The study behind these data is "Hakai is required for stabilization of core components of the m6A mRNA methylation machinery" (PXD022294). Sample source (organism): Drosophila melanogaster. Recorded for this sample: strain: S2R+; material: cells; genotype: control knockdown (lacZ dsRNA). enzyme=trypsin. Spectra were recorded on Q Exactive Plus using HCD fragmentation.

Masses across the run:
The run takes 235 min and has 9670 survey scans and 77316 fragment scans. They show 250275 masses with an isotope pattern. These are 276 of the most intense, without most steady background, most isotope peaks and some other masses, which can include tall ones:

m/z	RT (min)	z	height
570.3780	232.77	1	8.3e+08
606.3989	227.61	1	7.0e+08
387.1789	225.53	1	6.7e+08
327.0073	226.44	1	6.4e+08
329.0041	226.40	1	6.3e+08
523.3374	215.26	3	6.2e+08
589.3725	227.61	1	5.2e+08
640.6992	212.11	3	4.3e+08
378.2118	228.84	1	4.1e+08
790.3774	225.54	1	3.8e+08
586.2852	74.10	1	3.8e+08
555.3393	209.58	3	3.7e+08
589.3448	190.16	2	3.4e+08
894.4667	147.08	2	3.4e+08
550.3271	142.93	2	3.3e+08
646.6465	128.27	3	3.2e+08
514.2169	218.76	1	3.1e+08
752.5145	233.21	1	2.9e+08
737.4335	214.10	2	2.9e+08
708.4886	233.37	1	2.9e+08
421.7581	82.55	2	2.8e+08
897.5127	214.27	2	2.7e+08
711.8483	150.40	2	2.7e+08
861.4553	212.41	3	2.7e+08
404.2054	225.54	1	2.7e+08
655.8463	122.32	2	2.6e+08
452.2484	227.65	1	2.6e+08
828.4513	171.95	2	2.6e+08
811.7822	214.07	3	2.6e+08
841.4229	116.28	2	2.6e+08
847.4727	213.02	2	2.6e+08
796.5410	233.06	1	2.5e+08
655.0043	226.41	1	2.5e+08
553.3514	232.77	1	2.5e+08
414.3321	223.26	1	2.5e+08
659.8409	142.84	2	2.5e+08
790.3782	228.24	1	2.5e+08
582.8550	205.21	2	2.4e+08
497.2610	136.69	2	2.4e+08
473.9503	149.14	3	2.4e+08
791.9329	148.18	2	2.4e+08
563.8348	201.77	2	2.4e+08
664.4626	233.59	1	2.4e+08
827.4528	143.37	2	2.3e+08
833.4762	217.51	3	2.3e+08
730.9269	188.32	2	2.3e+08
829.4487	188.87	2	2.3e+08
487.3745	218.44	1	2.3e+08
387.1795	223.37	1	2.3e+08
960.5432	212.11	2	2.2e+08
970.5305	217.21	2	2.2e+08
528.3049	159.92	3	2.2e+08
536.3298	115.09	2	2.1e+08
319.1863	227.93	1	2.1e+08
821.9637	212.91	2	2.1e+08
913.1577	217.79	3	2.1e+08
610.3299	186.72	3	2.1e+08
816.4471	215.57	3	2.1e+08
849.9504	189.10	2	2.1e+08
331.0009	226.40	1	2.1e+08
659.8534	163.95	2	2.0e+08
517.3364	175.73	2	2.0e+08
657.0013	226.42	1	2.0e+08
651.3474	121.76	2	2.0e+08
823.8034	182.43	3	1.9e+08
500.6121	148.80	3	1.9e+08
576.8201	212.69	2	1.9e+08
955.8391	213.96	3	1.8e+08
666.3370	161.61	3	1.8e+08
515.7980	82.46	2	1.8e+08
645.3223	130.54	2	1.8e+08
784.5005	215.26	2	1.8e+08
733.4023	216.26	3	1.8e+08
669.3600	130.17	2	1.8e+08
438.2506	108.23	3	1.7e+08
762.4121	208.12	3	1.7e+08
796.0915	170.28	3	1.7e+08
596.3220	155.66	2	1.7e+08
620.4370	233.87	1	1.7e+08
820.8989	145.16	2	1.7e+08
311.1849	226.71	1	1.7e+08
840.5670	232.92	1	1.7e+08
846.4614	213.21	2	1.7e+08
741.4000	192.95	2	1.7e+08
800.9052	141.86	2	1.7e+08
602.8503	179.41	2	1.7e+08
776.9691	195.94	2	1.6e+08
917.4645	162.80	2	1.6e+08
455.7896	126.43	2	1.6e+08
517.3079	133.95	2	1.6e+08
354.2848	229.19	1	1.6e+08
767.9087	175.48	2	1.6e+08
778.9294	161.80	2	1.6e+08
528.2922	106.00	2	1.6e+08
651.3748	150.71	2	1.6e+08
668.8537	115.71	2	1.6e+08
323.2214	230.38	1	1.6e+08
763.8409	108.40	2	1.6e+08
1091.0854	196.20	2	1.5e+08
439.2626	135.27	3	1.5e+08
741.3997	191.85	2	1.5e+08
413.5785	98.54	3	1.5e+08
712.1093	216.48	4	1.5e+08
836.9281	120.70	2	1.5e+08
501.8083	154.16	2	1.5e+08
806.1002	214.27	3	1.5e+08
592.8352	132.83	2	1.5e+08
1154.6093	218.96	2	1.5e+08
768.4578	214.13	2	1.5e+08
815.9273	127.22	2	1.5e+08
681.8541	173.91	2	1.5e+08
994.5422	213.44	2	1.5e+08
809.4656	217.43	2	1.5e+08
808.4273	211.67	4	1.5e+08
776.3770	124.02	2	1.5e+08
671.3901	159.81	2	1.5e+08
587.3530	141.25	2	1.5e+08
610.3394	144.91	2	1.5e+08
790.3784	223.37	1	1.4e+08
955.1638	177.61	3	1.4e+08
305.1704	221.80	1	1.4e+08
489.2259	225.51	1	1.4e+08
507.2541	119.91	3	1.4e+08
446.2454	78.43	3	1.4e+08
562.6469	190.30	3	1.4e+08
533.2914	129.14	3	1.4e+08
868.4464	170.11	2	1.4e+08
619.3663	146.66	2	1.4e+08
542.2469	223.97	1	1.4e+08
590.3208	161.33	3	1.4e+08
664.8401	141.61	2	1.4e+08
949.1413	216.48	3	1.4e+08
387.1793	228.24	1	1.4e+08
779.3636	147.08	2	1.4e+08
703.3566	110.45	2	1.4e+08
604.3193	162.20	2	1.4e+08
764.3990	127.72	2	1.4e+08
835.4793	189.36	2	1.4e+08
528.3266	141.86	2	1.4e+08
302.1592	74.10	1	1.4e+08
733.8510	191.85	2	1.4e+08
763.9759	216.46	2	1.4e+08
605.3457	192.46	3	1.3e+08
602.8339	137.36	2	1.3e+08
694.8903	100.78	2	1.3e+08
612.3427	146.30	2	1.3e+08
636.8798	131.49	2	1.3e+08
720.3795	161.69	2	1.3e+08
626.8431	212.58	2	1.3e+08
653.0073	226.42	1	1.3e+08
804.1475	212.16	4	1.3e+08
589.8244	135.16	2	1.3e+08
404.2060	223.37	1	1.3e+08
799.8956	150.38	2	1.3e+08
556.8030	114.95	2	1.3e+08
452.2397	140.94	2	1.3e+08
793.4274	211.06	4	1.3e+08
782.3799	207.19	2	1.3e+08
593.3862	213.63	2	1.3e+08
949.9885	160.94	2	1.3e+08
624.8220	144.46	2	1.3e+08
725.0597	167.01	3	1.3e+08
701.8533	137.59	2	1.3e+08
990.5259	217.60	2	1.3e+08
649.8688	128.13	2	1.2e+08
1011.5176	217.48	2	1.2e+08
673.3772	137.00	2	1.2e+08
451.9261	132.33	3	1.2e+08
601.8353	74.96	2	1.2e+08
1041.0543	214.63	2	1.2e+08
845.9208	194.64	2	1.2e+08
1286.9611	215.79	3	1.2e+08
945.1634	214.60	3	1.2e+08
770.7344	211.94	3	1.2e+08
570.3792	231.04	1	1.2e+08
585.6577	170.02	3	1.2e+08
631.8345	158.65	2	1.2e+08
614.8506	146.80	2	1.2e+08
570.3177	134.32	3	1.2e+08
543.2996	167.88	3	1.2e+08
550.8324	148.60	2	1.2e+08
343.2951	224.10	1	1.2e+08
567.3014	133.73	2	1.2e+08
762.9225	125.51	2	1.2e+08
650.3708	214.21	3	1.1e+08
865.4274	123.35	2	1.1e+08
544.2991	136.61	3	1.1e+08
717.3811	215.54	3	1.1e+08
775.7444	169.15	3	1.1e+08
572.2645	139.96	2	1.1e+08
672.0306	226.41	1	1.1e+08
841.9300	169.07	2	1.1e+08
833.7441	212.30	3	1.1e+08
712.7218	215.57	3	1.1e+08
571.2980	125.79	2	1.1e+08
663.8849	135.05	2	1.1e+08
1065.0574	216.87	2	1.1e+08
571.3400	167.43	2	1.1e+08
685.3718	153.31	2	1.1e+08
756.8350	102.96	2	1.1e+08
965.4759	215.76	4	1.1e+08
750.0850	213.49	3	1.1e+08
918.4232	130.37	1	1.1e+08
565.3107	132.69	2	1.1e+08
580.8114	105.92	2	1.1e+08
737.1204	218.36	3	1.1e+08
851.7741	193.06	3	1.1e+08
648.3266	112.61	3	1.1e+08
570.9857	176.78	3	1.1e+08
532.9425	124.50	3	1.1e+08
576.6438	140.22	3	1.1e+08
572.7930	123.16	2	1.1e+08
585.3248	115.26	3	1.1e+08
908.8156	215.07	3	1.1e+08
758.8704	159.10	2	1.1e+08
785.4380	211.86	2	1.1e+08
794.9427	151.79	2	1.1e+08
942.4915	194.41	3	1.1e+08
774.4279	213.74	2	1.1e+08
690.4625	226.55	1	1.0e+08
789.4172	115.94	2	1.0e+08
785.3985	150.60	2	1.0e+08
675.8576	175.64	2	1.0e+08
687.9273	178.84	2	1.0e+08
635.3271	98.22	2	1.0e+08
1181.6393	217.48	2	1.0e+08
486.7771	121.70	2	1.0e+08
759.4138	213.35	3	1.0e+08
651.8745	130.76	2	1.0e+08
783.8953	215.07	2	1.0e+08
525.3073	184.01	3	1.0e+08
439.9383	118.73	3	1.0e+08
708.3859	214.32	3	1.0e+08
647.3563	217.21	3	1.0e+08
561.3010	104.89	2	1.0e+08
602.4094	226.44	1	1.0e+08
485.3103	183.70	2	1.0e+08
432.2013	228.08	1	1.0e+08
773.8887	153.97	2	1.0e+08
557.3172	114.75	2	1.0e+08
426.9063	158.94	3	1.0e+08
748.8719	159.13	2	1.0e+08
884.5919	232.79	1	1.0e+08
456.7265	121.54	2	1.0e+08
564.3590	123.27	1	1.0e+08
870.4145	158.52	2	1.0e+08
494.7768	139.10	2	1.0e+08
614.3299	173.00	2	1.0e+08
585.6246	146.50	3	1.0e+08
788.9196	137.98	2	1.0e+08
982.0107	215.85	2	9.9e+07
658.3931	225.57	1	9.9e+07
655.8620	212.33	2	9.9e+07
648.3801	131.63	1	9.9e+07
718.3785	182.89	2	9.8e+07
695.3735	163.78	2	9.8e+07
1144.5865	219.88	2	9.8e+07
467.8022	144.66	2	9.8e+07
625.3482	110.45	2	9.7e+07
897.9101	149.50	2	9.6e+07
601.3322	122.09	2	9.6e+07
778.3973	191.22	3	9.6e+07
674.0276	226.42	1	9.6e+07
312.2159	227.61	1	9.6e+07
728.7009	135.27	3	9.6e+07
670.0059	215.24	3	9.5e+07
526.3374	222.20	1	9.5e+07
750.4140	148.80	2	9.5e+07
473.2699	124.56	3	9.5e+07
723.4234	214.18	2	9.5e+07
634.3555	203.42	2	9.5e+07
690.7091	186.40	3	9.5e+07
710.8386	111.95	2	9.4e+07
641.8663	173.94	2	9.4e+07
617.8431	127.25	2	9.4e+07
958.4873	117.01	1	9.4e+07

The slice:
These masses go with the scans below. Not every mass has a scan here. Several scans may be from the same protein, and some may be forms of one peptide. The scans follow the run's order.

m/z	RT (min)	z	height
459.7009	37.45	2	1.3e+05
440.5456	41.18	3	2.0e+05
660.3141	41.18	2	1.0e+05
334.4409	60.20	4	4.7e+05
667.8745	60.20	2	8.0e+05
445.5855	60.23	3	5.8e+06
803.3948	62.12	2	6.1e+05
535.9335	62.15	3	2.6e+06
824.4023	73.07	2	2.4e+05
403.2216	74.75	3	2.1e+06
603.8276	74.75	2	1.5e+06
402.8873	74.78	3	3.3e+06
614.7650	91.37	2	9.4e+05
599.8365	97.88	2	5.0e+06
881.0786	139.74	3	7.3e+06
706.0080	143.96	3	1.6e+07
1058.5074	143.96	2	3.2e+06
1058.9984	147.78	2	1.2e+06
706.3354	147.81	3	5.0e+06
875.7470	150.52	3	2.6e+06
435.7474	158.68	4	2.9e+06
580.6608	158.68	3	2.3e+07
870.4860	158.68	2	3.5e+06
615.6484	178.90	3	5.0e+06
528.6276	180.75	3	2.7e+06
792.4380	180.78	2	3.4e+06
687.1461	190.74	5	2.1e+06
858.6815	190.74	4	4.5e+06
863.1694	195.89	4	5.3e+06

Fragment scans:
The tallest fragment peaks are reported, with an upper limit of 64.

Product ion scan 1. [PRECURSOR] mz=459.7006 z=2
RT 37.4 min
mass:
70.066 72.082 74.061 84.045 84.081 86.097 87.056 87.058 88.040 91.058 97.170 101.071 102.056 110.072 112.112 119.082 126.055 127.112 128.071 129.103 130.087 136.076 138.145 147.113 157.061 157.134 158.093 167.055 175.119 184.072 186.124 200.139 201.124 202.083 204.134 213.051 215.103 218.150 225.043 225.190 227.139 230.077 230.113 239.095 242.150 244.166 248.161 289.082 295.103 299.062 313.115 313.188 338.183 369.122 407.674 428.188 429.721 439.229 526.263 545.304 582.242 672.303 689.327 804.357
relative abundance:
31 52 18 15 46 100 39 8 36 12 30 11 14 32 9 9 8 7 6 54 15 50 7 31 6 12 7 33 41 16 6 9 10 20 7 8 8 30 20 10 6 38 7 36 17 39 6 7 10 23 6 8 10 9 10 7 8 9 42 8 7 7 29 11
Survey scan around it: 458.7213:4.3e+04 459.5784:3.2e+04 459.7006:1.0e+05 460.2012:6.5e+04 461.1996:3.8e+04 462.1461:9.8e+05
Ranked matches:
  NDYSTYR - very strong, 99%
Fragment matches:
74.061: imm. T
87.056: a(1)+
88.040: imm. D
136.076: imm. Y
158.093: y(1)-NH3+
175.119: y(1)+
202.083: a(2)+
213.051: b(2)-NH3+
230.077: b(2)+
338.183: y(2)+
439.229: y(3)+
526.263: y(4)+
672.303: y(5)-NH3+
689.327: y(5)+
804.357: y(6)+

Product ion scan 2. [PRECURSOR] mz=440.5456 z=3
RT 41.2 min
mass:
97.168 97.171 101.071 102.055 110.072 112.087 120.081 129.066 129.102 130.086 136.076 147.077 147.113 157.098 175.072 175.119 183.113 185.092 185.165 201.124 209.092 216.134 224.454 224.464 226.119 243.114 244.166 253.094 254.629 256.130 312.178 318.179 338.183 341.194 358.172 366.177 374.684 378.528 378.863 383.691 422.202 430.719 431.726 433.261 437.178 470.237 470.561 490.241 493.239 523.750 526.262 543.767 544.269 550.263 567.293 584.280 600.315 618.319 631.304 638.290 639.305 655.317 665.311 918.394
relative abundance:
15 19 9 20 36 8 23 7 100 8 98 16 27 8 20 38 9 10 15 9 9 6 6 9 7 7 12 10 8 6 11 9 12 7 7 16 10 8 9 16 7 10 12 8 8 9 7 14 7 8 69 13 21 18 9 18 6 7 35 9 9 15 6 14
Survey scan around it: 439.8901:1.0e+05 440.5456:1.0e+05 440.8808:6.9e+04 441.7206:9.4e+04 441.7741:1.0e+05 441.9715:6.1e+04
Compared with scan 1, this peptide measures about 401.23 Da heavier. Recurring here: that scan's y(1)+, y(2)+ and y(4)+. Shifted by that mass: scan 1's b(2)+ to 631.304 (b(6)+ here).
Ranked matches:
  SSVKNDYSTYR - very strong, 99%
Fragment matches:
112.087: imm. R-NH3
136.076: imm. Y
147.077: a(2)+
175.072: b(2)+
175.119: y(1)+
254.629: y(4)-H2O++
256.130: b(3)-H2O+
338.183: y(2)+
358.172: int(KND)
422.202: y(3)-NH3+
523.750: y(8)++
526.262: y(4)+
631.304: b(6)+
918.394: y(7)+

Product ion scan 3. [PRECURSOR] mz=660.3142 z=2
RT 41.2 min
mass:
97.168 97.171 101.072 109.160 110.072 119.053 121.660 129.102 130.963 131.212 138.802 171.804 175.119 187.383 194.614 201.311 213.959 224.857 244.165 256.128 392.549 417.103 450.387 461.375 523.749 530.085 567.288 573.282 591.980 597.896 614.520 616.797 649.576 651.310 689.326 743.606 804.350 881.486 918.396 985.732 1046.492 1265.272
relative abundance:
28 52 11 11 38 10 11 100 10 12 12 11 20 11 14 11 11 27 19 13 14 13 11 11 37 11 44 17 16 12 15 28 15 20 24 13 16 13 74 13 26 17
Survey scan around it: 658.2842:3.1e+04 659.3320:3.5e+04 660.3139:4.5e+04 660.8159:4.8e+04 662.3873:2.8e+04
Same neutral mass as scan 2, at another charge and at about the same time. Shared peaks include that scan's y(1)+, y(7)+ and y(8)++.
Ranked matches:
  SSVKNDYSTYR - very strong, 99%
Fragment matches:
175.119: y(1)+
256.128: b(3)-H2O+
523.749: y(8)++
573.282: y(9)++
616.797: y(10)++
651.310: parent-H2O++
689.326: y(5)+
804.350: y(6)+
918.396: y(7)+
1046.492: y(8)+

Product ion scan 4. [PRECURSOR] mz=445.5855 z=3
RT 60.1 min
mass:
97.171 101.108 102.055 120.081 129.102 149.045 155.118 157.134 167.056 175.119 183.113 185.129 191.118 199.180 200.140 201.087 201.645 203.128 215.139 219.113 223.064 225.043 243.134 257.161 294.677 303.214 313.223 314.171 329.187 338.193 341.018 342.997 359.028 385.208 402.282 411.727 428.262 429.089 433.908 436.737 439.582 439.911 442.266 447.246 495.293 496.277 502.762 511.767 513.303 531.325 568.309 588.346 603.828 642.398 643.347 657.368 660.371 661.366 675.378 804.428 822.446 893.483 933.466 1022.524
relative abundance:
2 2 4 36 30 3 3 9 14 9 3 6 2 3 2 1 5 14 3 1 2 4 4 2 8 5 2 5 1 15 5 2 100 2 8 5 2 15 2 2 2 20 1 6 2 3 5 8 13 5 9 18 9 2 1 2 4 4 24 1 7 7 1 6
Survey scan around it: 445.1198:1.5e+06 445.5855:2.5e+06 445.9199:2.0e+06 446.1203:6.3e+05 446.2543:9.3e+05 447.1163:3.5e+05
Ranked matches:
  KAIEAFSGEVKR - very strong, 99%
Fragment matches:
101.108: a(1)+
102.055: imm. E
120.081: imm. F
157.134: int(AI-CO)
175.119: y(1)+
183.113: b(2)-NH3+
185.129: int(AI)
191.118: int(AF-CO)
200.140: b(2)+
201.087: int(EA)
201.645: y(3)++
215.139: int(IE-CO)
219.113: int(AF)
243.134: int(IE)
257.161: y(4)-H2O++
294.677: y(5)++
303.214: y(2)+
313.223: b(3)+
314.171: int(AIE)
329.187: y(6)-H2O++
338.193: y(6)++
385.208: int(AIEA)
402.282: y(3)+
411.727: y(7)++
439.582: parent-H2O+++
439.911: parent-NH3+++
442.266: b(4)+
447.246: y(8)++
495.293: b(5)-H2O+
496.277: b(5)-NH3+
502.762: y(9)-H2O++
511.767: y(9)++
513.303: b(5)+
531.325: y(4)+
568.309: y(10)++
588.346: y(5)+
603.828: y(11)++
643.347: b(6)-NH3+
657.368: y(6)-H2O+
660.371: b(6)+
675.378: y(6)+
804.428: b(8)+
822.446: y(7)+
893.483: y(8)+
933.466: b(9)+
1022.524: y(9)+

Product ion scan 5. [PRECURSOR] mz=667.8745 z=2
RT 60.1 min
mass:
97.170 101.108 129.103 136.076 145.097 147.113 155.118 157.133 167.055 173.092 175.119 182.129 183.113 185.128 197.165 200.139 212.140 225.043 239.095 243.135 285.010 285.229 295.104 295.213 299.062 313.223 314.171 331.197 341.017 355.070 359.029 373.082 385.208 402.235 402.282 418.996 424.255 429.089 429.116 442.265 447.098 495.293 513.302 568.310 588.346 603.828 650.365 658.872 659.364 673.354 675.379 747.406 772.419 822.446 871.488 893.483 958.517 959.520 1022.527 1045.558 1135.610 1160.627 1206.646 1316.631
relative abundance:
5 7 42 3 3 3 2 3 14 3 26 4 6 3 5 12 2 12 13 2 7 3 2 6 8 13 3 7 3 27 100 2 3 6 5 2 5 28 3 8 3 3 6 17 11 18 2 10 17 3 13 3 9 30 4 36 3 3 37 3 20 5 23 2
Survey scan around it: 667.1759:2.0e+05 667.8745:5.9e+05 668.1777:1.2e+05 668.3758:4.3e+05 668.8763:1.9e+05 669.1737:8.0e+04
The same neutral mass as scan 4, at another charge and at about the same time. The peaks in common include that scan's y(3)+, y(5)+, y(6)+, y(7)+, y(8)+, y(9)+, y(10)++ and y(11)++.
Ranked matches:
  KAIEAFSGEVKR - very strong, 99%
Fragment matches:
101.108: a(1)+
157.133: int(AI-CO)
175.119: y(1)+
182.129: b(2)-H2O+
183.113: b(2)-NH3+
185.128: int(AI)
200.139: b(2)+
243.135: int(IE)
285.229: a(3)+
295.213: b(3)-H2O+
313.223: b(3)+
314.171: int(AIE)
385.208: int(AIEA)
402.282: y(3)+
424.255: b(4)-H2O+
442.265: b(4)+
495.293: b(5)-H2O+
513.302: b(5)+
568.310: y(10)++
588.346: y(5)+
603.828: y(11)++
658.872: parent-H2O++
659.364: parent-NH3++
675.379: y(6)+
747.406: b(7)+
822.446: y(7)+
893.483: y(8)+
1022.527: y(9)+
1135.610: y(10)+
1160.627: b(11)+
1206.646: y(11)+

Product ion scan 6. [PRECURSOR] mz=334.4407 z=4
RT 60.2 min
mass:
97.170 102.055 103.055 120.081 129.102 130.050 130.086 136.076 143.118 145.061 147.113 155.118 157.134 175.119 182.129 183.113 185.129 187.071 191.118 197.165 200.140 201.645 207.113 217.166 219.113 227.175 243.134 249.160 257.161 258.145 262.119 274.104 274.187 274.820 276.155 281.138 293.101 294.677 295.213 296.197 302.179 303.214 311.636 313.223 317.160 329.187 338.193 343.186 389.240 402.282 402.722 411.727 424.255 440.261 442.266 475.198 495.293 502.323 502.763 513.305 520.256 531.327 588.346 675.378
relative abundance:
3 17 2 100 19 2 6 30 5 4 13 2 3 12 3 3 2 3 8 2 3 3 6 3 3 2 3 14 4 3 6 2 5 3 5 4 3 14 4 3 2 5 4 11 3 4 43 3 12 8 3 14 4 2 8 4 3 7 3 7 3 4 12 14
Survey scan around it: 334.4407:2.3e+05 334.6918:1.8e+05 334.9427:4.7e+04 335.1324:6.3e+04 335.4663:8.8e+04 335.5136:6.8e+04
Same neutral mass as scan 5, in a different charge state and at about the same time. Recurring here: that scan's b(2)+, b(3)+, b(4)+, b(5)+, y(1)+, y(3)+, y(5)+ and y(6)+.
Ranked matches:
  KAIEAFSGEVKR - very strong, 99%
Fragment matches:
102.055: imm. E
120.081: imm. F
145.061: int(SG)
157.134: int(AI-CO)
175.119: y(1)+
182.129: b(2)-H2O+
183.113: b(2)-NH3+
185.129: int(AI)
187.071: int(GE)
191.118: int(AF-CO)
200.140: b(2)+
201.645: y(3)++
219.113: int(AF)
243.134: int(IE)
257.161: y(4)-H2O++
274.104: int(SGE)
274.820: y(7)+++
294.677: y(5)++
295.213: b(3)-H2O+
296.197: b(3)-NH3+
303.214: y(2)+
313.223: b(3)+
329.187: y(6)-H2O++
338.193: y(6)++
402.282: y(3)+
411.727: y(7)++
424.255: b(4)-H2O+
442.266: b(4)+
495.293: b(5)-H2O+
502.763: y(9)-H2O++
513.305: b(5)+
531.327: y(4)+
588.346: y(5)+
675.378: y(6)+

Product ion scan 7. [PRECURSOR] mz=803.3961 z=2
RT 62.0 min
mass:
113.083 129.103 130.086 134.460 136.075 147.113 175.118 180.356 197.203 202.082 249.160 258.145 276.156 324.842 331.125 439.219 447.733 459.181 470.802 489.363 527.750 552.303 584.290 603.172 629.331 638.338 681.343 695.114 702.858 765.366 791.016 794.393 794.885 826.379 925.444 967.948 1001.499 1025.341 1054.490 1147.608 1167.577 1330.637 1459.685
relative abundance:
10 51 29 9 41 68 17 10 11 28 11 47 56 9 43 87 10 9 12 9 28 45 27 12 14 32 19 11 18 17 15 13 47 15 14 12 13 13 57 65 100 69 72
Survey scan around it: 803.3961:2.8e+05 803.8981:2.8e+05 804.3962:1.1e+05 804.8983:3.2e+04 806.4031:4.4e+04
Ranked matches:
  SNEQPNRVEIYEK - very strong, 99%
Fragment matches:
129.103: y(1)-H2O+
130.086: y(1)-NH3+
136.075: imm. Y
147.113: y(1)+
202.082: b(2)+
258.145: y(2)-H2O+
276.156: y(2)+
331.125: b(3)+
439.219: y(3)+
459.181: b(4)+
527.750: b(9)++
552.303: y(4)+
584.290: b(10)++
629.331: y(10)-H2O++
638.338: y(10)++
681.343: y(5)+
702.858: y(11)++
794.393: parent-H2O++
794.885: parent-NH3++
826.379: b(7)+
925.444: b(8)+
1054.490: b(9)+
1147.608: y(9)+
1167.577: b(10)+
1330.637: b(11)+
1459.685: b(12)+

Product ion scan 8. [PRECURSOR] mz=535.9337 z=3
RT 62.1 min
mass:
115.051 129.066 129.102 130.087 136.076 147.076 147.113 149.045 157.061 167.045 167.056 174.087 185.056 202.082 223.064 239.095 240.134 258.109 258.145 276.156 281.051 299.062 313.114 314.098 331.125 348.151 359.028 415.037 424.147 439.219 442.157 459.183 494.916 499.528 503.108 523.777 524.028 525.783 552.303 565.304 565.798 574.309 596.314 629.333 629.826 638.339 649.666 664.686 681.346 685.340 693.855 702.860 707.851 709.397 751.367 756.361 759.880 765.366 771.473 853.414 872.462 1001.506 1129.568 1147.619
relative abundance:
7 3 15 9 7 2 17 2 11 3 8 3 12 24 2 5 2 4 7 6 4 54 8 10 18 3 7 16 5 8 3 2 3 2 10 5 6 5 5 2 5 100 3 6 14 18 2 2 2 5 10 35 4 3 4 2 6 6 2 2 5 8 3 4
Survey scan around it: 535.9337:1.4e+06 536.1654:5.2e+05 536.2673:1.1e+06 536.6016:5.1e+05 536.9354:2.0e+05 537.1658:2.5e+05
Same neutral mass as scan 7, in a different charge state and at about the same time. The peaks in common include that scan's y(1)+, y(2)+, y(3)+, y(4)+, y(5)+, y(9)+, y(10)++ and y(11)++.
Ranked matches:
  SNEQPNRVEIYEK - very strong, 99%
Fragment matches:
129.102: y(1)-H2O+
130.087: y(1)-NH3+
136.076: imm. Y
147.113: y(1)+
174.087: a(2)+
185.056: b(2)-NH3+
202.082: b(2)+
258.109: int(EQ)
258.145: y(2)-H2O+
276.156: y(2)+
313.114: b(3)-H2O+
314.098: b(3)-NH3+
331.125: b(3)+
439.219: y(3)+
442.157: b(4)-NH3+
459.183: b(4)+
525.783: y(8)++
552.303: y(4)+
565.304: y(9)-H2O++
565.798: y(9)-NH3++
574.309: y(9)++
596.314: int(PNRVE)
629.333: y(10)-H2O++
629.826: y(10)-NH3++
638.339: y(10)++
681.346: y(5)+
693.855: y(11)-H2O++
702.860: y(11)++
709.397: int(PNRVEI)
751.367: y(12)-NH3++
759.880: y(12)++
1147.619: y(9)+

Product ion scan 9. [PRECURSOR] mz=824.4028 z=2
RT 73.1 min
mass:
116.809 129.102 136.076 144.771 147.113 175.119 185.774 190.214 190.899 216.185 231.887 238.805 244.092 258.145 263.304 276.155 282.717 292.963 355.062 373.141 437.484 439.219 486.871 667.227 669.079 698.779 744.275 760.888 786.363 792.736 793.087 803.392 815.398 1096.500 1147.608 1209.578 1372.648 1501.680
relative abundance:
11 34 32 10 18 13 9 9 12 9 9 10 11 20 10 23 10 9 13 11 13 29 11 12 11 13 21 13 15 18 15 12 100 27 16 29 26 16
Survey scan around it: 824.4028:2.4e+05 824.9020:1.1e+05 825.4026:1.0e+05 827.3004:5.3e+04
Against scan 8, the neutral mass is about 42.01 Da heavier. The peaks in common include scan 8's y(1)+, y(2)+, y(3)+ and y(9)+. Moved by the same mass: that scan's b(2)+ to 244.092.
Ranked matches:
  [Acetyl]-SNEQPNRVEIYEK - moderate, 80%
Fragment matches:
129.102: y(1)-H2O+
136.076: imm. Y
147.113: y(1)+
244.092: b(2)+
258.145: y(2)-H2O+
276.155: y(2)+
439.219: y(3)+
815.398: parent-H2O++
1096.500: b(9)+
1147.608: y(9)+
1209.578: b(10)+
1372.648: b(11)+
1501.680: b(12)+

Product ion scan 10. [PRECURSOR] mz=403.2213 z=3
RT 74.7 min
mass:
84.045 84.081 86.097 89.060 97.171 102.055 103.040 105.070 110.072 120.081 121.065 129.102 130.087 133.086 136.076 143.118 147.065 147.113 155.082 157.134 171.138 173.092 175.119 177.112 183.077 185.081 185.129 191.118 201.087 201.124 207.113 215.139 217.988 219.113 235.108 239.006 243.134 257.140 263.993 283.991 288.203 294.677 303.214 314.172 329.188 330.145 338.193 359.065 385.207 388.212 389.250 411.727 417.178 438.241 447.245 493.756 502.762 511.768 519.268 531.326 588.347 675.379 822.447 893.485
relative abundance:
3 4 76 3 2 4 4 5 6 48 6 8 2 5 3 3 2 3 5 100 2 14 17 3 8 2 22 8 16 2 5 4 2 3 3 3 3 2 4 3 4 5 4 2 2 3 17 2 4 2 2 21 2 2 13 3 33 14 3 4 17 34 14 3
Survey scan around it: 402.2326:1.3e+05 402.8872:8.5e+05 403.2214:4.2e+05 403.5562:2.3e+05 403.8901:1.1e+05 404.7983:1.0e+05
Ranked matches:
  AIEAFSGEVKR isolated at M+1 - very strong, 99%
Fragment matches:
84.045: imm. E-H2O
84.081: imm. K-NH3
86.097: imm. L/I
102.055: imm. E
120.081: imm. F
157.134: a(2)+
173.092: int(EA-CO)
175.119: y(1)+
183.077: int(EA-H2O)
185.129: b(2)+
191.118: int(AF-CO)
201.087: int(EA)
207.113: int(FS-CO)
215.139: int(IE-CO)
219.113: int(AF)
235.108: int(FS)
243.134: int(IE)
294.677: y(5)++
303.214: y(2)+
314.172: b(3)+
329.188: y(6)-H2O++
338.193: y(6)++
385.207: b(4)+
411.727: y(7)++
438.241: y(8)-H2O++
447.245: y(8)++
502.762: y(9)-H2O++
511.768: y(9)++
531.326: y(4)+
588.347: y(5)+
675.379: y(6)+
822.447: y(7)+
893.485: y(8)+

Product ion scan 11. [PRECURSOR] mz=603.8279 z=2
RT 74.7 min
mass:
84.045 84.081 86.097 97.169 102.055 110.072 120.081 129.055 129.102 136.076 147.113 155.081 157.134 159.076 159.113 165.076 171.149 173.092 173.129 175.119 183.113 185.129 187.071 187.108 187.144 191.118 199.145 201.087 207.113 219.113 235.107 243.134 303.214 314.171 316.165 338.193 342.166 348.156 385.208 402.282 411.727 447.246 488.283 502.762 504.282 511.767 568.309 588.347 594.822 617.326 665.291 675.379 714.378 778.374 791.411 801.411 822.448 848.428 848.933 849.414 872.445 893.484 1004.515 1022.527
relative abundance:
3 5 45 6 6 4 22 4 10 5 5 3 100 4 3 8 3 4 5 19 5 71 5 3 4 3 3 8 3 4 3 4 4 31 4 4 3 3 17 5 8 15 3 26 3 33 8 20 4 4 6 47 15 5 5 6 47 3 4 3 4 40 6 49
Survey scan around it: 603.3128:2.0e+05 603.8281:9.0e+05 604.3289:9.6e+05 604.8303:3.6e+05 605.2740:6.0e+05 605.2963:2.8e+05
Against scan 6, this peptide measures about 128.09 Da lighter. Recurring here: scan 6's y(1)+, y(2)+, y(3)+, y(5)+, y(6)+, y(6)++ and y(7)++. Shifted by that mass: scan 6's b(3)+ to 185.129 (b(2)+ here), b(4)+ to 314.171 (b(3)+ here), b(5)+ to 385.208 (b(4)+ here).
Ranked matches:
  AIEAFSGEVKR - very strong, 99%
Fragment matches:
84.045: imm. E-H2O
84.081: imm. K-NH3
86.097: imm. L/I
102.055: imm. E
120.081: imm. F
157.134: a(2)+
159.076: int(GE-CO)
173.092: int(EA-CO)
175.119: y(1)+
185.129: b(2)+
187.071: int(GE)
191.118: int(AF-CO)
201.087: int(EA)
207.113: int(FS-CO)
219.113: int(AF)
235.107: int(FS)
243.134: int(IE)
303.214: y(2)+
314.171: b(3)+
338.193: y(6)++
348.156: int(EAF)
385.208: b(4)+
402.282: y(3)+
411.727: y(7)++
447.246: y(8)++
502.762: y(9)-H2O++
511.767: y(9)++
568.309: y(10)++
588.347: y(5)+
594.822: parent-H2O++
675.379: y(6)+
822.448: y(7)+
893.484: y(8)+
1004.515: y(9)-H2O+
1022.527: y(9)+

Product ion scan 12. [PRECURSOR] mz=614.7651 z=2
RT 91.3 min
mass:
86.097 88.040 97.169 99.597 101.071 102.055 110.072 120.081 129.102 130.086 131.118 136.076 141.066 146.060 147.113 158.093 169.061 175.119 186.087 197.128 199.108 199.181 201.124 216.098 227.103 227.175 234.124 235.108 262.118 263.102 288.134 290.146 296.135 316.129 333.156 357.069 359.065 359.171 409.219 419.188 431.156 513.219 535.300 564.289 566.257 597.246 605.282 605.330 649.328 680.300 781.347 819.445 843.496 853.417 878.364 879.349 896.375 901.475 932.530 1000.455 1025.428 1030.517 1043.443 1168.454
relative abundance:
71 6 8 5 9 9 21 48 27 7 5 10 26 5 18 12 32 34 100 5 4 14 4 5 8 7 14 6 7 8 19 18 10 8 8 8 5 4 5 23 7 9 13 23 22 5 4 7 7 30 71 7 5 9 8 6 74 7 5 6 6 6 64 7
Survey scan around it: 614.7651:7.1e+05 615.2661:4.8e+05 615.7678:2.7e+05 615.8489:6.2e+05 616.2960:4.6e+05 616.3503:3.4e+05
Ranked matches:
  ANFDTNFEDR - very strong, 99%
Fragment matches:
88.040: imm. D
102.055: imm. E
120.081: imm. F
158.093: a(2)+
169.061: b(2)-NH3+
175.119: y(1)+
186.087: b(2)+
216.098: int(TN)
234.124: int(NF-CO)
235.108: int(FD-CO)
262.118: int(NF)
263.102: int(FD)
290.146: y(2)+
316.129: b(3)-NH3+
333.156: b(3)+
419.188: y(3)+
431.156: b(4)-NH3+
513.219: y(8)-H2O++
566.257: y(4)+
680.300: y(5)+
781.347: y(6)+
878.364: y(7)-H2O+
879.349: y(7)-NH3+
896.375: y(7)+
1025.428: y(8)-H2O+
1043.443: y(8)+

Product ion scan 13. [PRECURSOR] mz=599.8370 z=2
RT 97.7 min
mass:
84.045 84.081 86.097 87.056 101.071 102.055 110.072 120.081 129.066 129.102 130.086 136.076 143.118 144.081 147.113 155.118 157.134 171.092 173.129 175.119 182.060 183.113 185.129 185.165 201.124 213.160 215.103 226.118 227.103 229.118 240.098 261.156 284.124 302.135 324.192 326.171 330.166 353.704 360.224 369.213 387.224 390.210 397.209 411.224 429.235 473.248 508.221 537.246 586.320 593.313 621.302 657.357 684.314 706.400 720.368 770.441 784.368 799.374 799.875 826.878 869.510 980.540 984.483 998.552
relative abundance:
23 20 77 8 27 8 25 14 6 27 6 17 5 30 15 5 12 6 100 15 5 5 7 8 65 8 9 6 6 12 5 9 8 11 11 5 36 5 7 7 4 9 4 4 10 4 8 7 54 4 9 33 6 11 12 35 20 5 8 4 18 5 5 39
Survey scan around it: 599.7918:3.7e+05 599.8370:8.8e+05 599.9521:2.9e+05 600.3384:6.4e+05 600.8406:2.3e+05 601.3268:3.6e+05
Ranked matches:
  TVEVLAPEVNK - very strong, 99%
Fragment matches:
84.045: imm. E-H2O
84.081: imm. K-NH3
86.097: imm. L/I
87.056: imm. N
102.055: imm. E
129.102: y(1)-H2O+
130.086: y(1)-NH3+
147.113: y(1)+
157.134: int(LA-CO)
173.129: a(2)+
183.113: b(2)-H2O+
185.129: int(LA)
185.165: int(VL-CO)
201.124: b(2)+
213.160: int(VL)
227.103: int(PE)
229.118: int(VE)
261.156: y(2)+
326.171: int(PEV)
330.166: b(3)+
360.224: y(3)+
397.209: int(APEV)
411.224: b(4)-H2O+
429.235: b(4)+
586.320: y(5)+
657.357: y(6)+
770.441: y(7)+
869.510: y(8)+
980.540: y(9)-H2O+
998.552: y(9)+

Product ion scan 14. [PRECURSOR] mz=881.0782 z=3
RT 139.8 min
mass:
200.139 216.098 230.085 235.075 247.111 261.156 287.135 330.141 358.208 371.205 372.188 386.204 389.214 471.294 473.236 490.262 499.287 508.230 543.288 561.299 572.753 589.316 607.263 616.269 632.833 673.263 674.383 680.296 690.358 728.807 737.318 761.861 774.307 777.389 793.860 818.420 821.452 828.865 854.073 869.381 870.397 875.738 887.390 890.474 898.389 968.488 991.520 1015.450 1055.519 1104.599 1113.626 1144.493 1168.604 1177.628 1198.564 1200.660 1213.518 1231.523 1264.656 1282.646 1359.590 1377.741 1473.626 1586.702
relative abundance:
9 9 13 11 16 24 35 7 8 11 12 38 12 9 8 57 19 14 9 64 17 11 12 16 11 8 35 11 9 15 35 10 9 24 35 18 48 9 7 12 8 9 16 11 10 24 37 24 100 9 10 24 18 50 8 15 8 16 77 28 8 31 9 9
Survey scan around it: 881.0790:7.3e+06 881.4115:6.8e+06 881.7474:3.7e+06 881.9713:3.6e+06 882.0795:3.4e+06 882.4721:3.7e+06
Ranked matches:
  VM[Oxidation]SDSHTLQESQNLSM[Oxidation]FLATQNK - very strong, 99%
Fragment matches:
216.098: int(SQ)
235.075: int(M[Oxidation]S)
247.111: b(2)+
261.156: y(2)+
330.141: int(SQN)
371.205: y(3)-H2O+
372.188: y(3)-NH3+
389.214: y(3)+
473.236: y(4)-NH3+
490.262: y(4)+
508.230: b(9)++
543.288: y(5)-H2O+
561.299: y(5)+
572.753: b(10)++
607.263: b(11)-H2O++
616.269: b(11)++
673.263: b(6)+
674.383: y(6)+
680.296: b(12)++
728.807: b(13)-NH3++
737.318: b(13)++
774.307: b(7)+
793.860: b(14)++
821.452: y(7)+
828.865: b(15)-NH3++
869.381: b(8)-H2O+
887.390: b(8)+
968.488: y(8)+
991.520: y(9)-CH4SO+
1015.450: b(9)+
1055.519: y(9)+
1104.599: y(10)-CH4SO+
1144.493: b(10)+
1168.604: y(10)+
1213.518: b(11)-H2O+
1231.523: b(11)+
1282.646: y(11)+
1359.590: b(12)+
1473.626: b(13)+
1586.702: b(14)+
Likely co-fragmented peptide: TGQVISPTM[Oxidation]TAASTLLR, charge 2, m/z 881.97; its peaks: b(3)+ 287.135, b(4)+ 386.204, b(5)+ 499.287, y(11)+ 1177.628, y(12)+ 1264.656, y(13)+ 1377.741

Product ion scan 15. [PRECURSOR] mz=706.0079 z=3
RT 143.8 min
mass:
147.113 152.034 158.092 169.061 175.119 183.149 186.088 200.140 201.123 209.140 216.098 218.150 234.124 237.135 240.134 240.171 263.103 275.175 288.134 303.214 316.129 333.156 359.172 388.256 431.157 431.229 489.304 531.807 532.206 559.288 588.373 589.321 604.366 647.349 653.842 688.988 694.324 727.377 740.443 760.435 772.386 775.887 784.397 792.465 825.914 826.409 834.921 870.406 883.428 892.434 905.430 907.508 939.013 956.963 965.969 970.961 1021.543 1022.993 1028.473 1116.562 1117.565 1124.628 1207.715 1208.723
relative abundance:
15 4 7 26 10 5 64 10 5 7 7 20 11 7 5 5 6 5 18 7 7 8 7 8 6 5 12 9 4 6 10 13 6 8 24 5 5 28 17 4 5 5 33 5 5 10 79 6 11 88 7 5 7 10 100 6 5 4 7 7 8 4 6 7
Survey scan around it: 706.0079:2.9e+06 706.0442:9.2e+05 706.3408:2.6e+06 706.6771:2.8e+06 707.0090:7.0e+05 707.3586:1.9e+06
Ranked matches:
  ANFDTNFEDRNGFVTGIAK - very strong, 99%
Fragment matches:
147.113: y(1)+
158.092: a(2)+
169.061: b(2)-NH3+
186.088: b(2)+
200.140: y(2)-H2O+
201.123: y(2)-NH3+
216.098: int(TN)
218.150: y(2)+
263.103: int(FD)
316.129: b(3)-NH3+
333.156: b(3)+
388.256: y(4)+
431.157: b(4)-NH3+
489.304: y(5)+
531.807: y(10)++
532.206: b(5)-NH3+
588.373: y(6)+
589.321: y(11)++
653.842: y(12)++
727.377: y(13)++
775.887: y(14)-NH3++
784.397: y(14)++
792.465: y(8)+
825.914: y(15)-H2O++
826.409: y(15)-NH3++
834.921: y(15)++
883.428: y(16)-H2O++
892.434: y(16)++
956.963: y(17)-H2O++
965.969: y(17)++
1022.993: y(18)++

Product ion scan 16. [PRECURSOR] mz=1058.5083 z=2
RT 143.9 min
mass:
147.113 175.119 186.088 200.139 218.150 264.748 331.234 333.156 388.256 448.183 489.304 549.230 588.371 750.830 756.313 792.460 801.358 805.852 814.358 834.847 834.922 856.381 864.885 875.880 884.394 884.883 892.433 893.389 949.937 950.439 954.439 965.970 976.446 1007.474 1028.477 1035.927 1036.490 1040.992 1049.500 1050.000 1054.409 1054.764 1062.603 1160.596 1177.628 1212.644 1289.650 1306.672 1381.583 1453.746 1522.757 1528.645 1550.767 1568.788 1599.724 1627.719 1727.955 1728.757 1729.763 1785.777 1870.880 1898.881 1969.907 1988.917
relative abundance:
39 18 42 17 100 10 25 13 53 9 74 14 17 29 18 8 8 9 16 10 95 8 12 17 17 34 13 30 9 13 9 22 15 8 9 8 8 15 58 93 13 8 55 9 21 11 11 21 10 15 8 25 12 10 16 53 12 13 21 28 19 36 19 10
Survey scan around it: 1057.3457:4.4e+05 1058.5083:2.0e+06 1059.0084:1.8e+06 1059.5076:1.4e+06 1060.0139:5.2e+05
The same neutral mass as scan 15, in a different charge state and at about the same time. Recurring here: scan 15's y(2)+, y(4)+, y(5)+, y(6)+, y(8)+, y(15)++, y(16)++ and y(17)++.
Ranked matches:
  ANFDTNFEDRNGFVTGIAK - very strong, 99%
Fragment matches:
147.113: y(1)+
186.088: b(2)+
200.139: y(2)-H2O+
218.150: y(2)+
331.234: y(3)+
333.156: b(3)+
388.256: y(4)+
448.183: b(4)+
489.304: y(5)+
549.230: b(5)+
588.371: y(6)+
756.313: b(13)-NH3++
792.460: y(8)+
805.852: b(14)-NH3++
814.358: b(14)++
834.922: y(15)++
856.381: b(15)-NH3++
864.885: b(15)++
884.394: b(16)-H2O++
884.883: b(16)-NH3++
892.433: y(16)++
893.389: b(16)++
949.937: b(17)++
950.439: b(17)++ iso1
965.970: y(17)++
976.446: b(18)-H2O++
1049.500: parent-H2O++
1050.000: parent-NH3++
1054.409: b(9)+
1062.603: y(10)+
1160.596: y(11)-NH3+
1177.628: y(11)+
1289.650: y(12)-NH3+
1306.672: y(12)+
1381.583: b(12)+
1453.746: y(13)+
1528.645: b(13)+
1550.767: y(14)-NH3+
1599.724: a(14)+
1627.719: b(14)+
1728.757: b(15)+
1729.763: b(15)+ iso1
1785.777: b(16)+
1870.880: a(17)+
1898.881: b(17)+
1969.907: b(18)+

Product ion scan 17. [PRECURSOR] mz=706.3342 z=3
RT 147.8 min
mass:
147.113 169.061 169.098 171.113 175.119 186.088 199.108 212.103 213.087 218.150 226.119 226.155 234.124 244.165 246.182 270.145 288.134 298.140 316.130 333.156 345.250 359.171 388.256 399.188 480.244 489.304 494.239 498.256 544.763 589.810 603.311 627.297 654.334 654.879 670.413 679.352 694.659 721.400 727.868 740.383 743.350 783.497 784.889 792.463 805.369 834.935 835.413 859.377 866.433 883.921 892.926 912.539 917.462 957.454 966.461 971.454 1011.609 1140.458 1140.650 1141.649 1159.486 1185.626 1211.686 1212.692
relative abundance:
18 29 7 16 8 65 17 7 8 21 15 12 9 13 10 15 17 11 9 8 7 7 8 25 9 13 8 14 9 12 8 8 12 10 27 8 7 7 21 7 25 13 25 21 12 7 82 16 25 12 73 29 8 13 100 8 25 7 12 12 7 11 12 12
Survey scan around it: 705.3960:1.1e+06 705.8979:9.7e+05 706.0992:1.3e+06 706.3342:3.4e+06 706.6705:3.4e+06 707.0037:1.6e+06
Relative to scan 16, the neutral mass is about 0.98 Da heavier. Recurring here: scan 16's b(2)+, b(3)+, y(1)+, y(2)+, y(4)+, y(5)+ and y(8)+. Shifted by that mass, divided by the ion's charge: that scan's y(15)++ to 835.413, y(16)++ to 892.926, y(17)++ to 966.461.
Ranked matches:
  ANFDTNFEDRN[Deamidated]GFVTGIAK - very strong, 98%
Fragment matches:
147.113: y(1)+
169.061: b(2)-NH3+
171.113: int(GI)
186.088: b(2)+
218.150: y(2)+
316.130: b(3)-NH3+
333.156: b(3)+
388.256: y(4)+
489.304: y(5)+
589.810: y(11)++
654.334: y(12)++
727.868: y(13)++
784.889: y(14)++
792.463: y(8)+
835.413: y(15)++
883.921: y(16)-H2O++
892.926: y(16)++
957.454: y(17)-H2O++
966.461: y(17)++

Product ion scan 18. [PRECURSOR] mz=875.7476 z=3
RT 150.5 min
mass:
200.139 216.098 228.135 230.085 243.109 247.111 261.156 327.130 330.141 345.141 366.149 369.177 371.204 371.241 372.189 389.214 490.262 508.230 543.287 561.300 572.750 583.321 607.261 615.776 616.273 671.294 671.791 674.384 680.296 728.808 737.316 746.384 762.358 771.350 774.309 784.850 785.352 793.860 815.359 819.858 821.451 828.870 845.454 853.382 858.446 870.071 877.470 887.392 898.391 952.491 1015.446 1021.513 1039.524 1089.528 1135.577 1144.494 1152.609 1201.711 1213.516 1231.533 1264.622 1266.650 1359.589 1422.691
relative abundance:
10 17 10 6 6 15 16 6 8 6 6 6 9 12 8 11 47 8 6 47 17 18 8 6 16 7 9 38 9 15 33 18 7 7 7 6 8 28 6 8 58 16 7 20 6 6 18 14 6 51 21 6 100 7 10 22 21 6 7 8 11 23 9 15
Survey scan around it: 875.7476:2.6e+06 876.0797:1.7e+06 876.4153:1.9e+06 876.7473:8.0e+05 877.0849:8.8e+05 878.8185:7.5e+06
Relative to scan 14, the neutral mass is about 15.99 Da lighter. The peaks in common include scan 14's b(13)++, b(14)++, y(2)+, y(3)+, y(4)+, y(5)+, y(6)+ and y(7)+. Moved by the same mass: scan 14's y(8)+ to 952.491, y(9)+ to 1039.524, y(10)+ to 1152.609, y(11)+ to 1266.650.
Ranked matches:
  VM[Oxidation]SDSHTLQESQNLSMFLATQNK - very strong, 99%
Fragment matches:
200.139: int(NL-CO)
216.098: int(SQ)
228.135: int(NL)
243.109: int(QN)
247.111: b(2)+
261.156: y(2)+
327.130: int(QES-H2O)
330.141: int(SQN)
345.141: int(QES)
366.149: int(SMF)
371.204: y(3)-H2O+
372.189: y(3)-NH3+
389.214: y(3)+
490.262: y(4)+
508.230: b(9)++
543.287: y(5)-H2O+
561.300: y(5)+
572.750: b(10)++
607.261: b(11)-H2O++
616.273: b(11)++
671.294: b(12)-H2O++
671.791: b(12)-H2O++ iso1
674.384: y(6)+
680.296: b(12)++
728.808: b(13)-NH3++
737.316: b(13)++
774.309: b(7)+
784.850: b(14)-H2O++
785.352: b(14)-NH3++
793.860: b(14)++
821.451: y(7)+
828.870: b(15)-NH3++
870.071: parent-NH3+++
887.392: b(8)+
952.491: y(8)+
1015.446: b(9)+
1021.513: y(9)-H2O+
1039.524: y(9)+
1135.577: y(10)-NH3+
1144.494: b(10)+
1152.609: y(10)+
1213.516: b(11)-H2O+
1231.533: b(11)+
1266.650: y(11)+
1359.589: b(12)+

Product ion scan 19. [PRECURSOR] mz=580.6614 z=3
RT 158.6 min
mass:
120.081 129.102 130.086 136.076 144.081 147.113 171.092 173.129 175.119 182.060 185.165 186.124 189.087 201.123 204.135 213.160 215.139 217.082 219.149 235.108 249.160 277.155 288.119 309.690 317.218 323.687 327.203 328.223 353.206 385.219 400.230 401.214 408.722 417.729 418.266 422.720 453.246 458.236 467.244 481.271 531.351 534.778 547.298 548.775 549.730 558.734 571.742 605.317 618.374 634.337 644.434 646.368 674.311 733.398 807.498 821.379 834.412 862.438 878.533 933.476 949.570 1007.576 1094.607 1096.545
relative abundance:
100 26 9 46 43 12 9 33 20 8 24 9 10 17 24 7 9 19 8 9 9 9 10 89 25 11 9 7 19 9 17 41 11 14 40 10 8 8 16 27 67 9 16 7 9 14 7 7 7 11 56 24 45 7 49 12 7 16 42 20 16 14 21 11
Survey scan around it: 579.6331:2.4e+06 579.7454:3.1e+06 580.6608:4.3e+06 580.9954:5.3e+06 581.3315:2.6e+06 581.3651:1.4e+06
Ranked matches:
  RKDFVSEAYLLTLGK - very strong, 99%
Fragment matches:
120.081: imm. F
129.102: y(1)-H2O+
130.086: y(1)-NH3+
136.076: imm. Y
147.113: y(1)+
186.124: y(2)-H2O+
189.087: int(SE-CO)
201.123: y(4)-NH3++
204.135: y(2)+
215.139: int(LT)
217.082: int(SE)
235.108: int(AY)
249.160: int(YL-CO)
277.155: int(YL)
288.119: int(SEA)
317.218: y(3)+
323.687: b(5)++
328.223: int(LLT)
400.230: b(3)+
418.266: y(4)+
422.720: b(7)-H2O++
458.236: b(8)-H2O++
467.244: b(8)++
531.351: y(5)+
547.298: b(4)+
548.775: b(9)++
605.317: b(10)++
618.374: a(5)+
644.434: y(6)+
646.368: b(5)+
733.398: b(6)+
807.498: y(7)+
862.438: b(7)+
878.533: y(8)+
933.476: b(8)+
1007.576: y(9)+
1094.607: y(10)+
1096.545: b(9)+

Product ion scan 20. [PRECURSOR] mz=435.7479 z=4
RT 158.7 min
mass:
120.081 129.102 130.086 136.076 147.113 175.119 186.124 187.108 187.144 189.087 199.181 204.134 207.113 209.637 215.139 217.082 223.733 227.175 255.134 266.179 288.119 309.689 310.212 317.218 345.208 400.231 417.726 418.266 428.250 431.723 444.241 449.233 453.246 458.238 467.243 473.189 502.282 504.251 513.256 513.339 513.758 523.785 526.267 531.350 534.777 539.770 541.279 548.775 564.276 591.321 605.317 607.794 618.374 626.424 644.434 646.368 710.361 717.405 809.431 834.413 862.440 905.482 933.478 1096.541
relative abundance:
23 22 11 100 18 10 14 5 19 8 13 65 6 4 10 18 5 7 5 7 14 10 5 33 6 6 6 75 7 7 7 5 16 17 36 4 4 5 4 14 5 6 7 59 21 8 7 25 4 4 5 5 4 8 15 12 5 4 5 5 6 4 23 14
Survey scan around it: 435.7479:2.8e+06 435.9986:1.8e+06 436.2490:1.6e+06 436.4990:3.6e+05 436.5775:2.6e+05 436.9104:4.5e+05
Same neutral mass as scan 19, at another charge and at about the same time. The peaks in common include that scan's b(9)++, b(10)++, y(1)+, y(2)+, y(3)+, y(4)+, y(5)+ and y(6)+.
Ranked matches:
  RKDFVSEAYLLTLGK - very strong, 99%
Fragment matches:
120.081: imm. F
129.102: y(1)-H2O+
130.086: y(1)-NH3+
136.076: imm. Y
147.113: y(1)+
186.124: y(2)-H2O+
187.108: y(2)-NH3+
187.144: int(LT-CO)
189.087: int(SE-CO)
199.181: int(LL-CO)
204.134: y(2)+
209.637: y(4)++
215.139: int(LT)
217.082: int(SE)
227.175: int(LL)
266.179: y(5)++
288.119: int(SEA)
317.218: y(3)+
400.231: b(3)+
418.266: y(4)+
431.723: b(7)++
458.238: b(8)-H2O++
467.243: b(8)++
513.339: y(5)-H2O+
531.350: y(5)+
539.770: b(9)-H2O++
548.775: b(9)++
605.317: b(10)++
618.374: a(5)+
626.424: y(6)-H2O+
644.434: y(6)+
646.368: b(5)+
862.440: b(7)+
905.482: a(8)+
933.478: b(8)+
1096.541: b(9)+

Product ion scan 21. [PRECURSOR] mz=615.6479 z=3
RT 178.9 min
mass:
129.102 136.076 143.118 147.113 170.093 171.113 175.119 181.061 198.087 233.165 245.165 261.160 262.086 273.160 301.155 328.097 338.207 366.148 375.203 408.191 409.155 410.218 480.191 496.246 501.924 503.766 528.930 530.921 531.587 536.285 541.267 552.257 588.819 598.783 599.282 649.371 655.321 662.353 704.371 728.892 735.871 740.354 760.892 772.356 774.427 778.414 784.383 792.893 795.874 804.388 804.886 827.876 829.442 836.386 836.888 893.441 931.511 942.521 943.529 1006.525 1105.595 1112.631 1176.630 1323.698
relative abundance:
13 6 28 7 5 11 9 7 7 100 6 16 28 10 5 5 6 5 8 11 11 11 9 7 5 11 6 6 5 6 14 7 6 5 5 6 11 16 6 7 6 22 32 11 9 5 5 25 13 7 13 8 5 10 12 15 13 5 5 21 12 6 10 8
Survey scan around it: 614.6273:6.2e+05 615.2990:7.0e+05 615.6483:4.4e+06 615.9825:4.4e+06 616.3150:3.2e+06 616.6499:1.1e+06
Ranked matches:
  FINM[Oxidation]FAVLDELKNM[Oxidation]K - very strong, 99%
Fragment matches:
129.102: y(1)-H2O+
143.118: int(AV-CO)
147.113: y(1)+
171.113: int(AV)
233.165: a(2)+
261.160: b(2)+
262.086: int(NM[Oxidation])
366.148: int(M[Oxidation]FA)
375.203: b(3)+
408.191: y(3)+
409.155: int(NM[Oxidation]F)
480.191: int(NM[Oxidation]FA)
503.766: y(8)++
528.930: y(13)+++
536.285: y(4)+
588.819: y(10)++
649.371: y(5)+
662.353: y(11)++
735.871: y(12)++
760.892: y(13)-CH4SO++
778.414: y(6)+
784.383: y(13)-NH3++
792.893: y(13)++
829.442: y(7)-CH4SO+
893.441: y(7)+
942.521: y(8)-CH4SO+
943.529: y(8)-CH4SO+ iso1
1006.525: y(8)+
1105.595: y(9)+
1112.631: y(10)-CH4SO+
1176.630: y(10)+
1323.698: y(11)+

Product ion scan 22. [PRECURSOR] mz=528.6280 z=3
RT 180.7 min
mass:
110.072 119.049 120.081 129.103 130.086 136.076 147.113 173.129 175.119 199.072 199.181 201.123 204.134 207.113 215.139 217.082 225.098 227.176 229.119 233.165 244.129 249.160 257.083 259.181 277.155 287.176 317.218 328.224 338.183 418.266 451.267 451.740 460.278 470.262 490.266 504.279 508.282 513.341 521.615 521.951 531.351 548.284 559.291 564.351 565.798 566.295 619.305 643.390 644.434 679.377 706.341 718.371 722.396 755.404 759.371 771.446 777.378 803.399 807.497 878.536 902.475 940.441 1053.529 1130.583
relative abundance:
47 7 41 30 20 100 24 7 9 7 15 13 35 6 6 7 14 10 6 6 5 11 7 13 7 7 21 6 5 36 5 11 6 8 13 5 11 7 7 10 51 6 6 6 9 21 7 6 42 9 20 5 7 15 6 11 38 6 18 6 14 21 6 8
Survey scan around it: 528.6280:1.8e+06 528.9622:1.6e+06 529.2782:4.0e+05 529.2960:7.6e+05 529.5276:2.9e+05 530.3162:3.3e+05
Compared with scan 19, the neutral mass is about 156.10 Da lighter. The peaks in common include scan 19's y(1)+, y(2)+, y(3)+, y(4)+, y(5)+, y(6)+, y(7)+ and y(8)+. Shifted by that mass: scan 19's b(3)+ to 244.129 (b(2)+ here), b(5)+ to 490.266 (b(4)+ here), b(7)+ to 706.341 (b(6)+ here), b(8)+ to 777.378 (b(7)+ here), b(9)+ to 940.441 (b(8)+ here).
Ranked matches:
  KDFVSEAYLLTLGK - very strong, 99%
Fragment matches:
120.081: imm. F
129.103: y(1)-H2O+
130.086: y(1)-NH3+
136.076: imm. Y
147.113: y(1)+
199.072: int(SE-H2O)
199.181: int(LL-CO)
201.123: y(4)-NH3++
204.134: y(2)+
215.139: int(LT)
217.082: int(SE)
227.176: int(LL)
244.129: b(2)+
249.160: int(YL-CO)
277.155: int(YL)
317.218: y(3)+
328.224: int(LLT)
418.266: y(4)+
490.266: b(4)+
513.341: y(5)-H2O+
531.351: y(5)+
559.291: b(5)-H2O+
644.434: y(6)+
706.341: b(6)+
759.371: b(7)-H2O+
777.378: b(7)+
807.497: y(7)+
878.536: y(8)+
940.441: b(8)+
1053.529: b(9)+

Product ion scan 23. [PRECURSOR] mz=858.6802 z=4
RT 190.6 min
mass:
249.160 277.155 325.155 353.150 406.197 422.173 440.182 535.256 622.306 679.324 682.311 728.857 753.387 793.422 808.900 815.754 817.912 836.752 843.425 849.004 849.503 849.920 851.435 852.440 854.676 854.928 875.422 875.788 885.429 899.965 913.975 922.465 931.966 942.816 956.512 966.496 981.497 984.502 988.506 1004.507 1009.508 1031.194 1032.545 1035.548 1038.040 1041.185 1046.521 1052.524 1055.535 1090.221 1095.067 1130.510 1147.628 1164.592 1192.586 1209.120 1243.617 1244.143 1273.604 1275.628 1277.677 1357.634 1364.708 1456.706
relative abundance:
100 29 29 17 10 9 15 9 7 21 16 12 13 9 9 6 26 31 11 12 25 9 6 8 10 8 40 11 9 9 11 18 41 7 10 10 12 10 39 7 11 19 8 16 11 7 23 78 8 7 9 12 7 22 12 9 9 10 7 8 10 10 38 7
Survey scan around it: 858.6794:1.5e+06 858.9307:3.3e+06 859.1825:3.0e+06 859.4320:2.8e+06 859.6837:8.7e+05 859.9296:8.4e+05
Ranked matches:
  YIEEATTHANLNVLLDEGQKHAVM[Oxidation]LYTWR - very strong, 99%
Fragment matches:
249.160: a(2)+
277.155: b(2)+
406.197: b(3)+
622.306: b(11)++
679.324: b(12)++
728.857: b(13)++
753.387: y(12)++
808.900: y(13)-H2O++
817.912: y(13)++
843.425: y(14)-CH4SO++
875.422: y(14)++
885.429: y(6)+
899.965: y(15)-CH4SO++
931.966: y(15)++
942.816: y(24)+++
956.512: y(16)-CH4SO++
966.496: y(25)+++
984.502: y(7)+
988.506: y(16)++
1009.508: y(26)+++
1038.040: y(17)++
1052.524: y(27)+++
1055.535: y(8)+
1090.221: y(28)+++
1095.067: y(18)++
1130.510: b(10)+
1192.586: y(9)+
1244.143: y(21)++
1357.634: b(12)+
1456.706: b(13)+

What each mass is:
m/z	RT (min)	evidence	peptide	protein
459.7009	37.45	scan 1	NDYSTYR	Cyfip
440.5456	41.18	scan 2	SSVKNDYSTYR	Cyfip
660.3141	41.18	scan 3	SSVKNDYSTYR	Cyfip
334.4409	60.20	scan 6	KAIEAFSGEVKR	Cyfip
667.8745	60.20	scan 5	KAIEAFSGEVKR	Cyfip
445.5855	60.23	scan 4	KAIEAFSGEVKR	Cyfip
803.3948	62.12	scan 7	SNEQPNRVEIYEK	Cyfip
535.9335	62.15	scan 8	SNEQPNRVEIYEK	Cyfip
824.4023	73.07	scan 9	[Acetyl]-SNEQPNRVEIYEK (uncertain)	Cyfip, if the peptide is right
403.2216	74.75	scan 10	AIEAFSGEVKR isolated at M+1	Cyfip
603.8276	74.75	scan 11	AIEAFSGEVKR	Cyfip
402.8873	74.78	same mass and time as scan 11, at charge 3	AIEAFSGEVKR	Cyfip
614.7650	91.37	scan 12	ANFDTNFEDR	Cyfip
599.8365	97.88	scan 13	TVEVLAPEVNK	Cyfip
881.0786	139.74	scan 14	VM[Oxidation]SDSHTLQESQNLSM[Oxidation]FLATQNK	Cyfip
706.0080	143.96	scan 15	ANFDTNFEDRNGFVTGIAK	Cyfip
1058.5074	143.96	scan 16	ANFDTNFEDRNGFVTGIAK	Cyfip
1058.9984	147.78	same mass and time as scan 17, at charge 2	ANFDTNFEDRN[Deamidated]GFVTGIAK	Cyfip
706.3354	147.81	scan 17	ANFDTNFEDRN[Deamidated]GFVTGIAK	Cyfip
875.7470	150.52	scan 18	VM[Oxidation]SDSHTLQESQNLSMFLATQNK	Cyfip
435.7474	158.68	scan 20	RKDFVSEAYLLTLGK	Cyfip
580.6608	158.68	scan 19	RKDFVSEAYLLTLGK	Cyfip
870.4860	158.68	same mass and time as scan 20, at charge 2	RKDFVSEAYLLTLGK	Cyfip
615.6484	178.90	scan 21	FINM[Oxidation]FAVLDELKNM[Oxidation]K	Cyfip
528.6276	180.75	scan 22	KDFVSEAYLLTLGK	Cyfip
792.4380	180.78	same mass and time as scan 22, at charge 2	KDFVSEAYLLTLGK	Cyfip
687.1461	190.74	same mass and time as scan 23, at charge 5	YIEEATTHANLNVLLDEGQKHAVM[Oxidation]LYTWR	Cyfip
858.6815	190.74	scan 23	YIEEATTHANLNVLLDEGQKHAVM[Oxidation]LYTWR	Cyfip
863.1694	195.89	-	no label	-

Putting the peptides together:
- Scans 1, 2, 3, 4, 5, 6, 7, 8, 10, 11, 12, 13, 14, 15, 16, 17, 18, 19, 20, 21, 22 and 23: 13 peptides of Cytoplasmic FMR1-interacting protein (Cyfip, Q9VF87). These scans cover residues 40-87, 98-121, 131-142, 149-189 and 197-219 of its 1291 residues. Scan 9 may belong here too.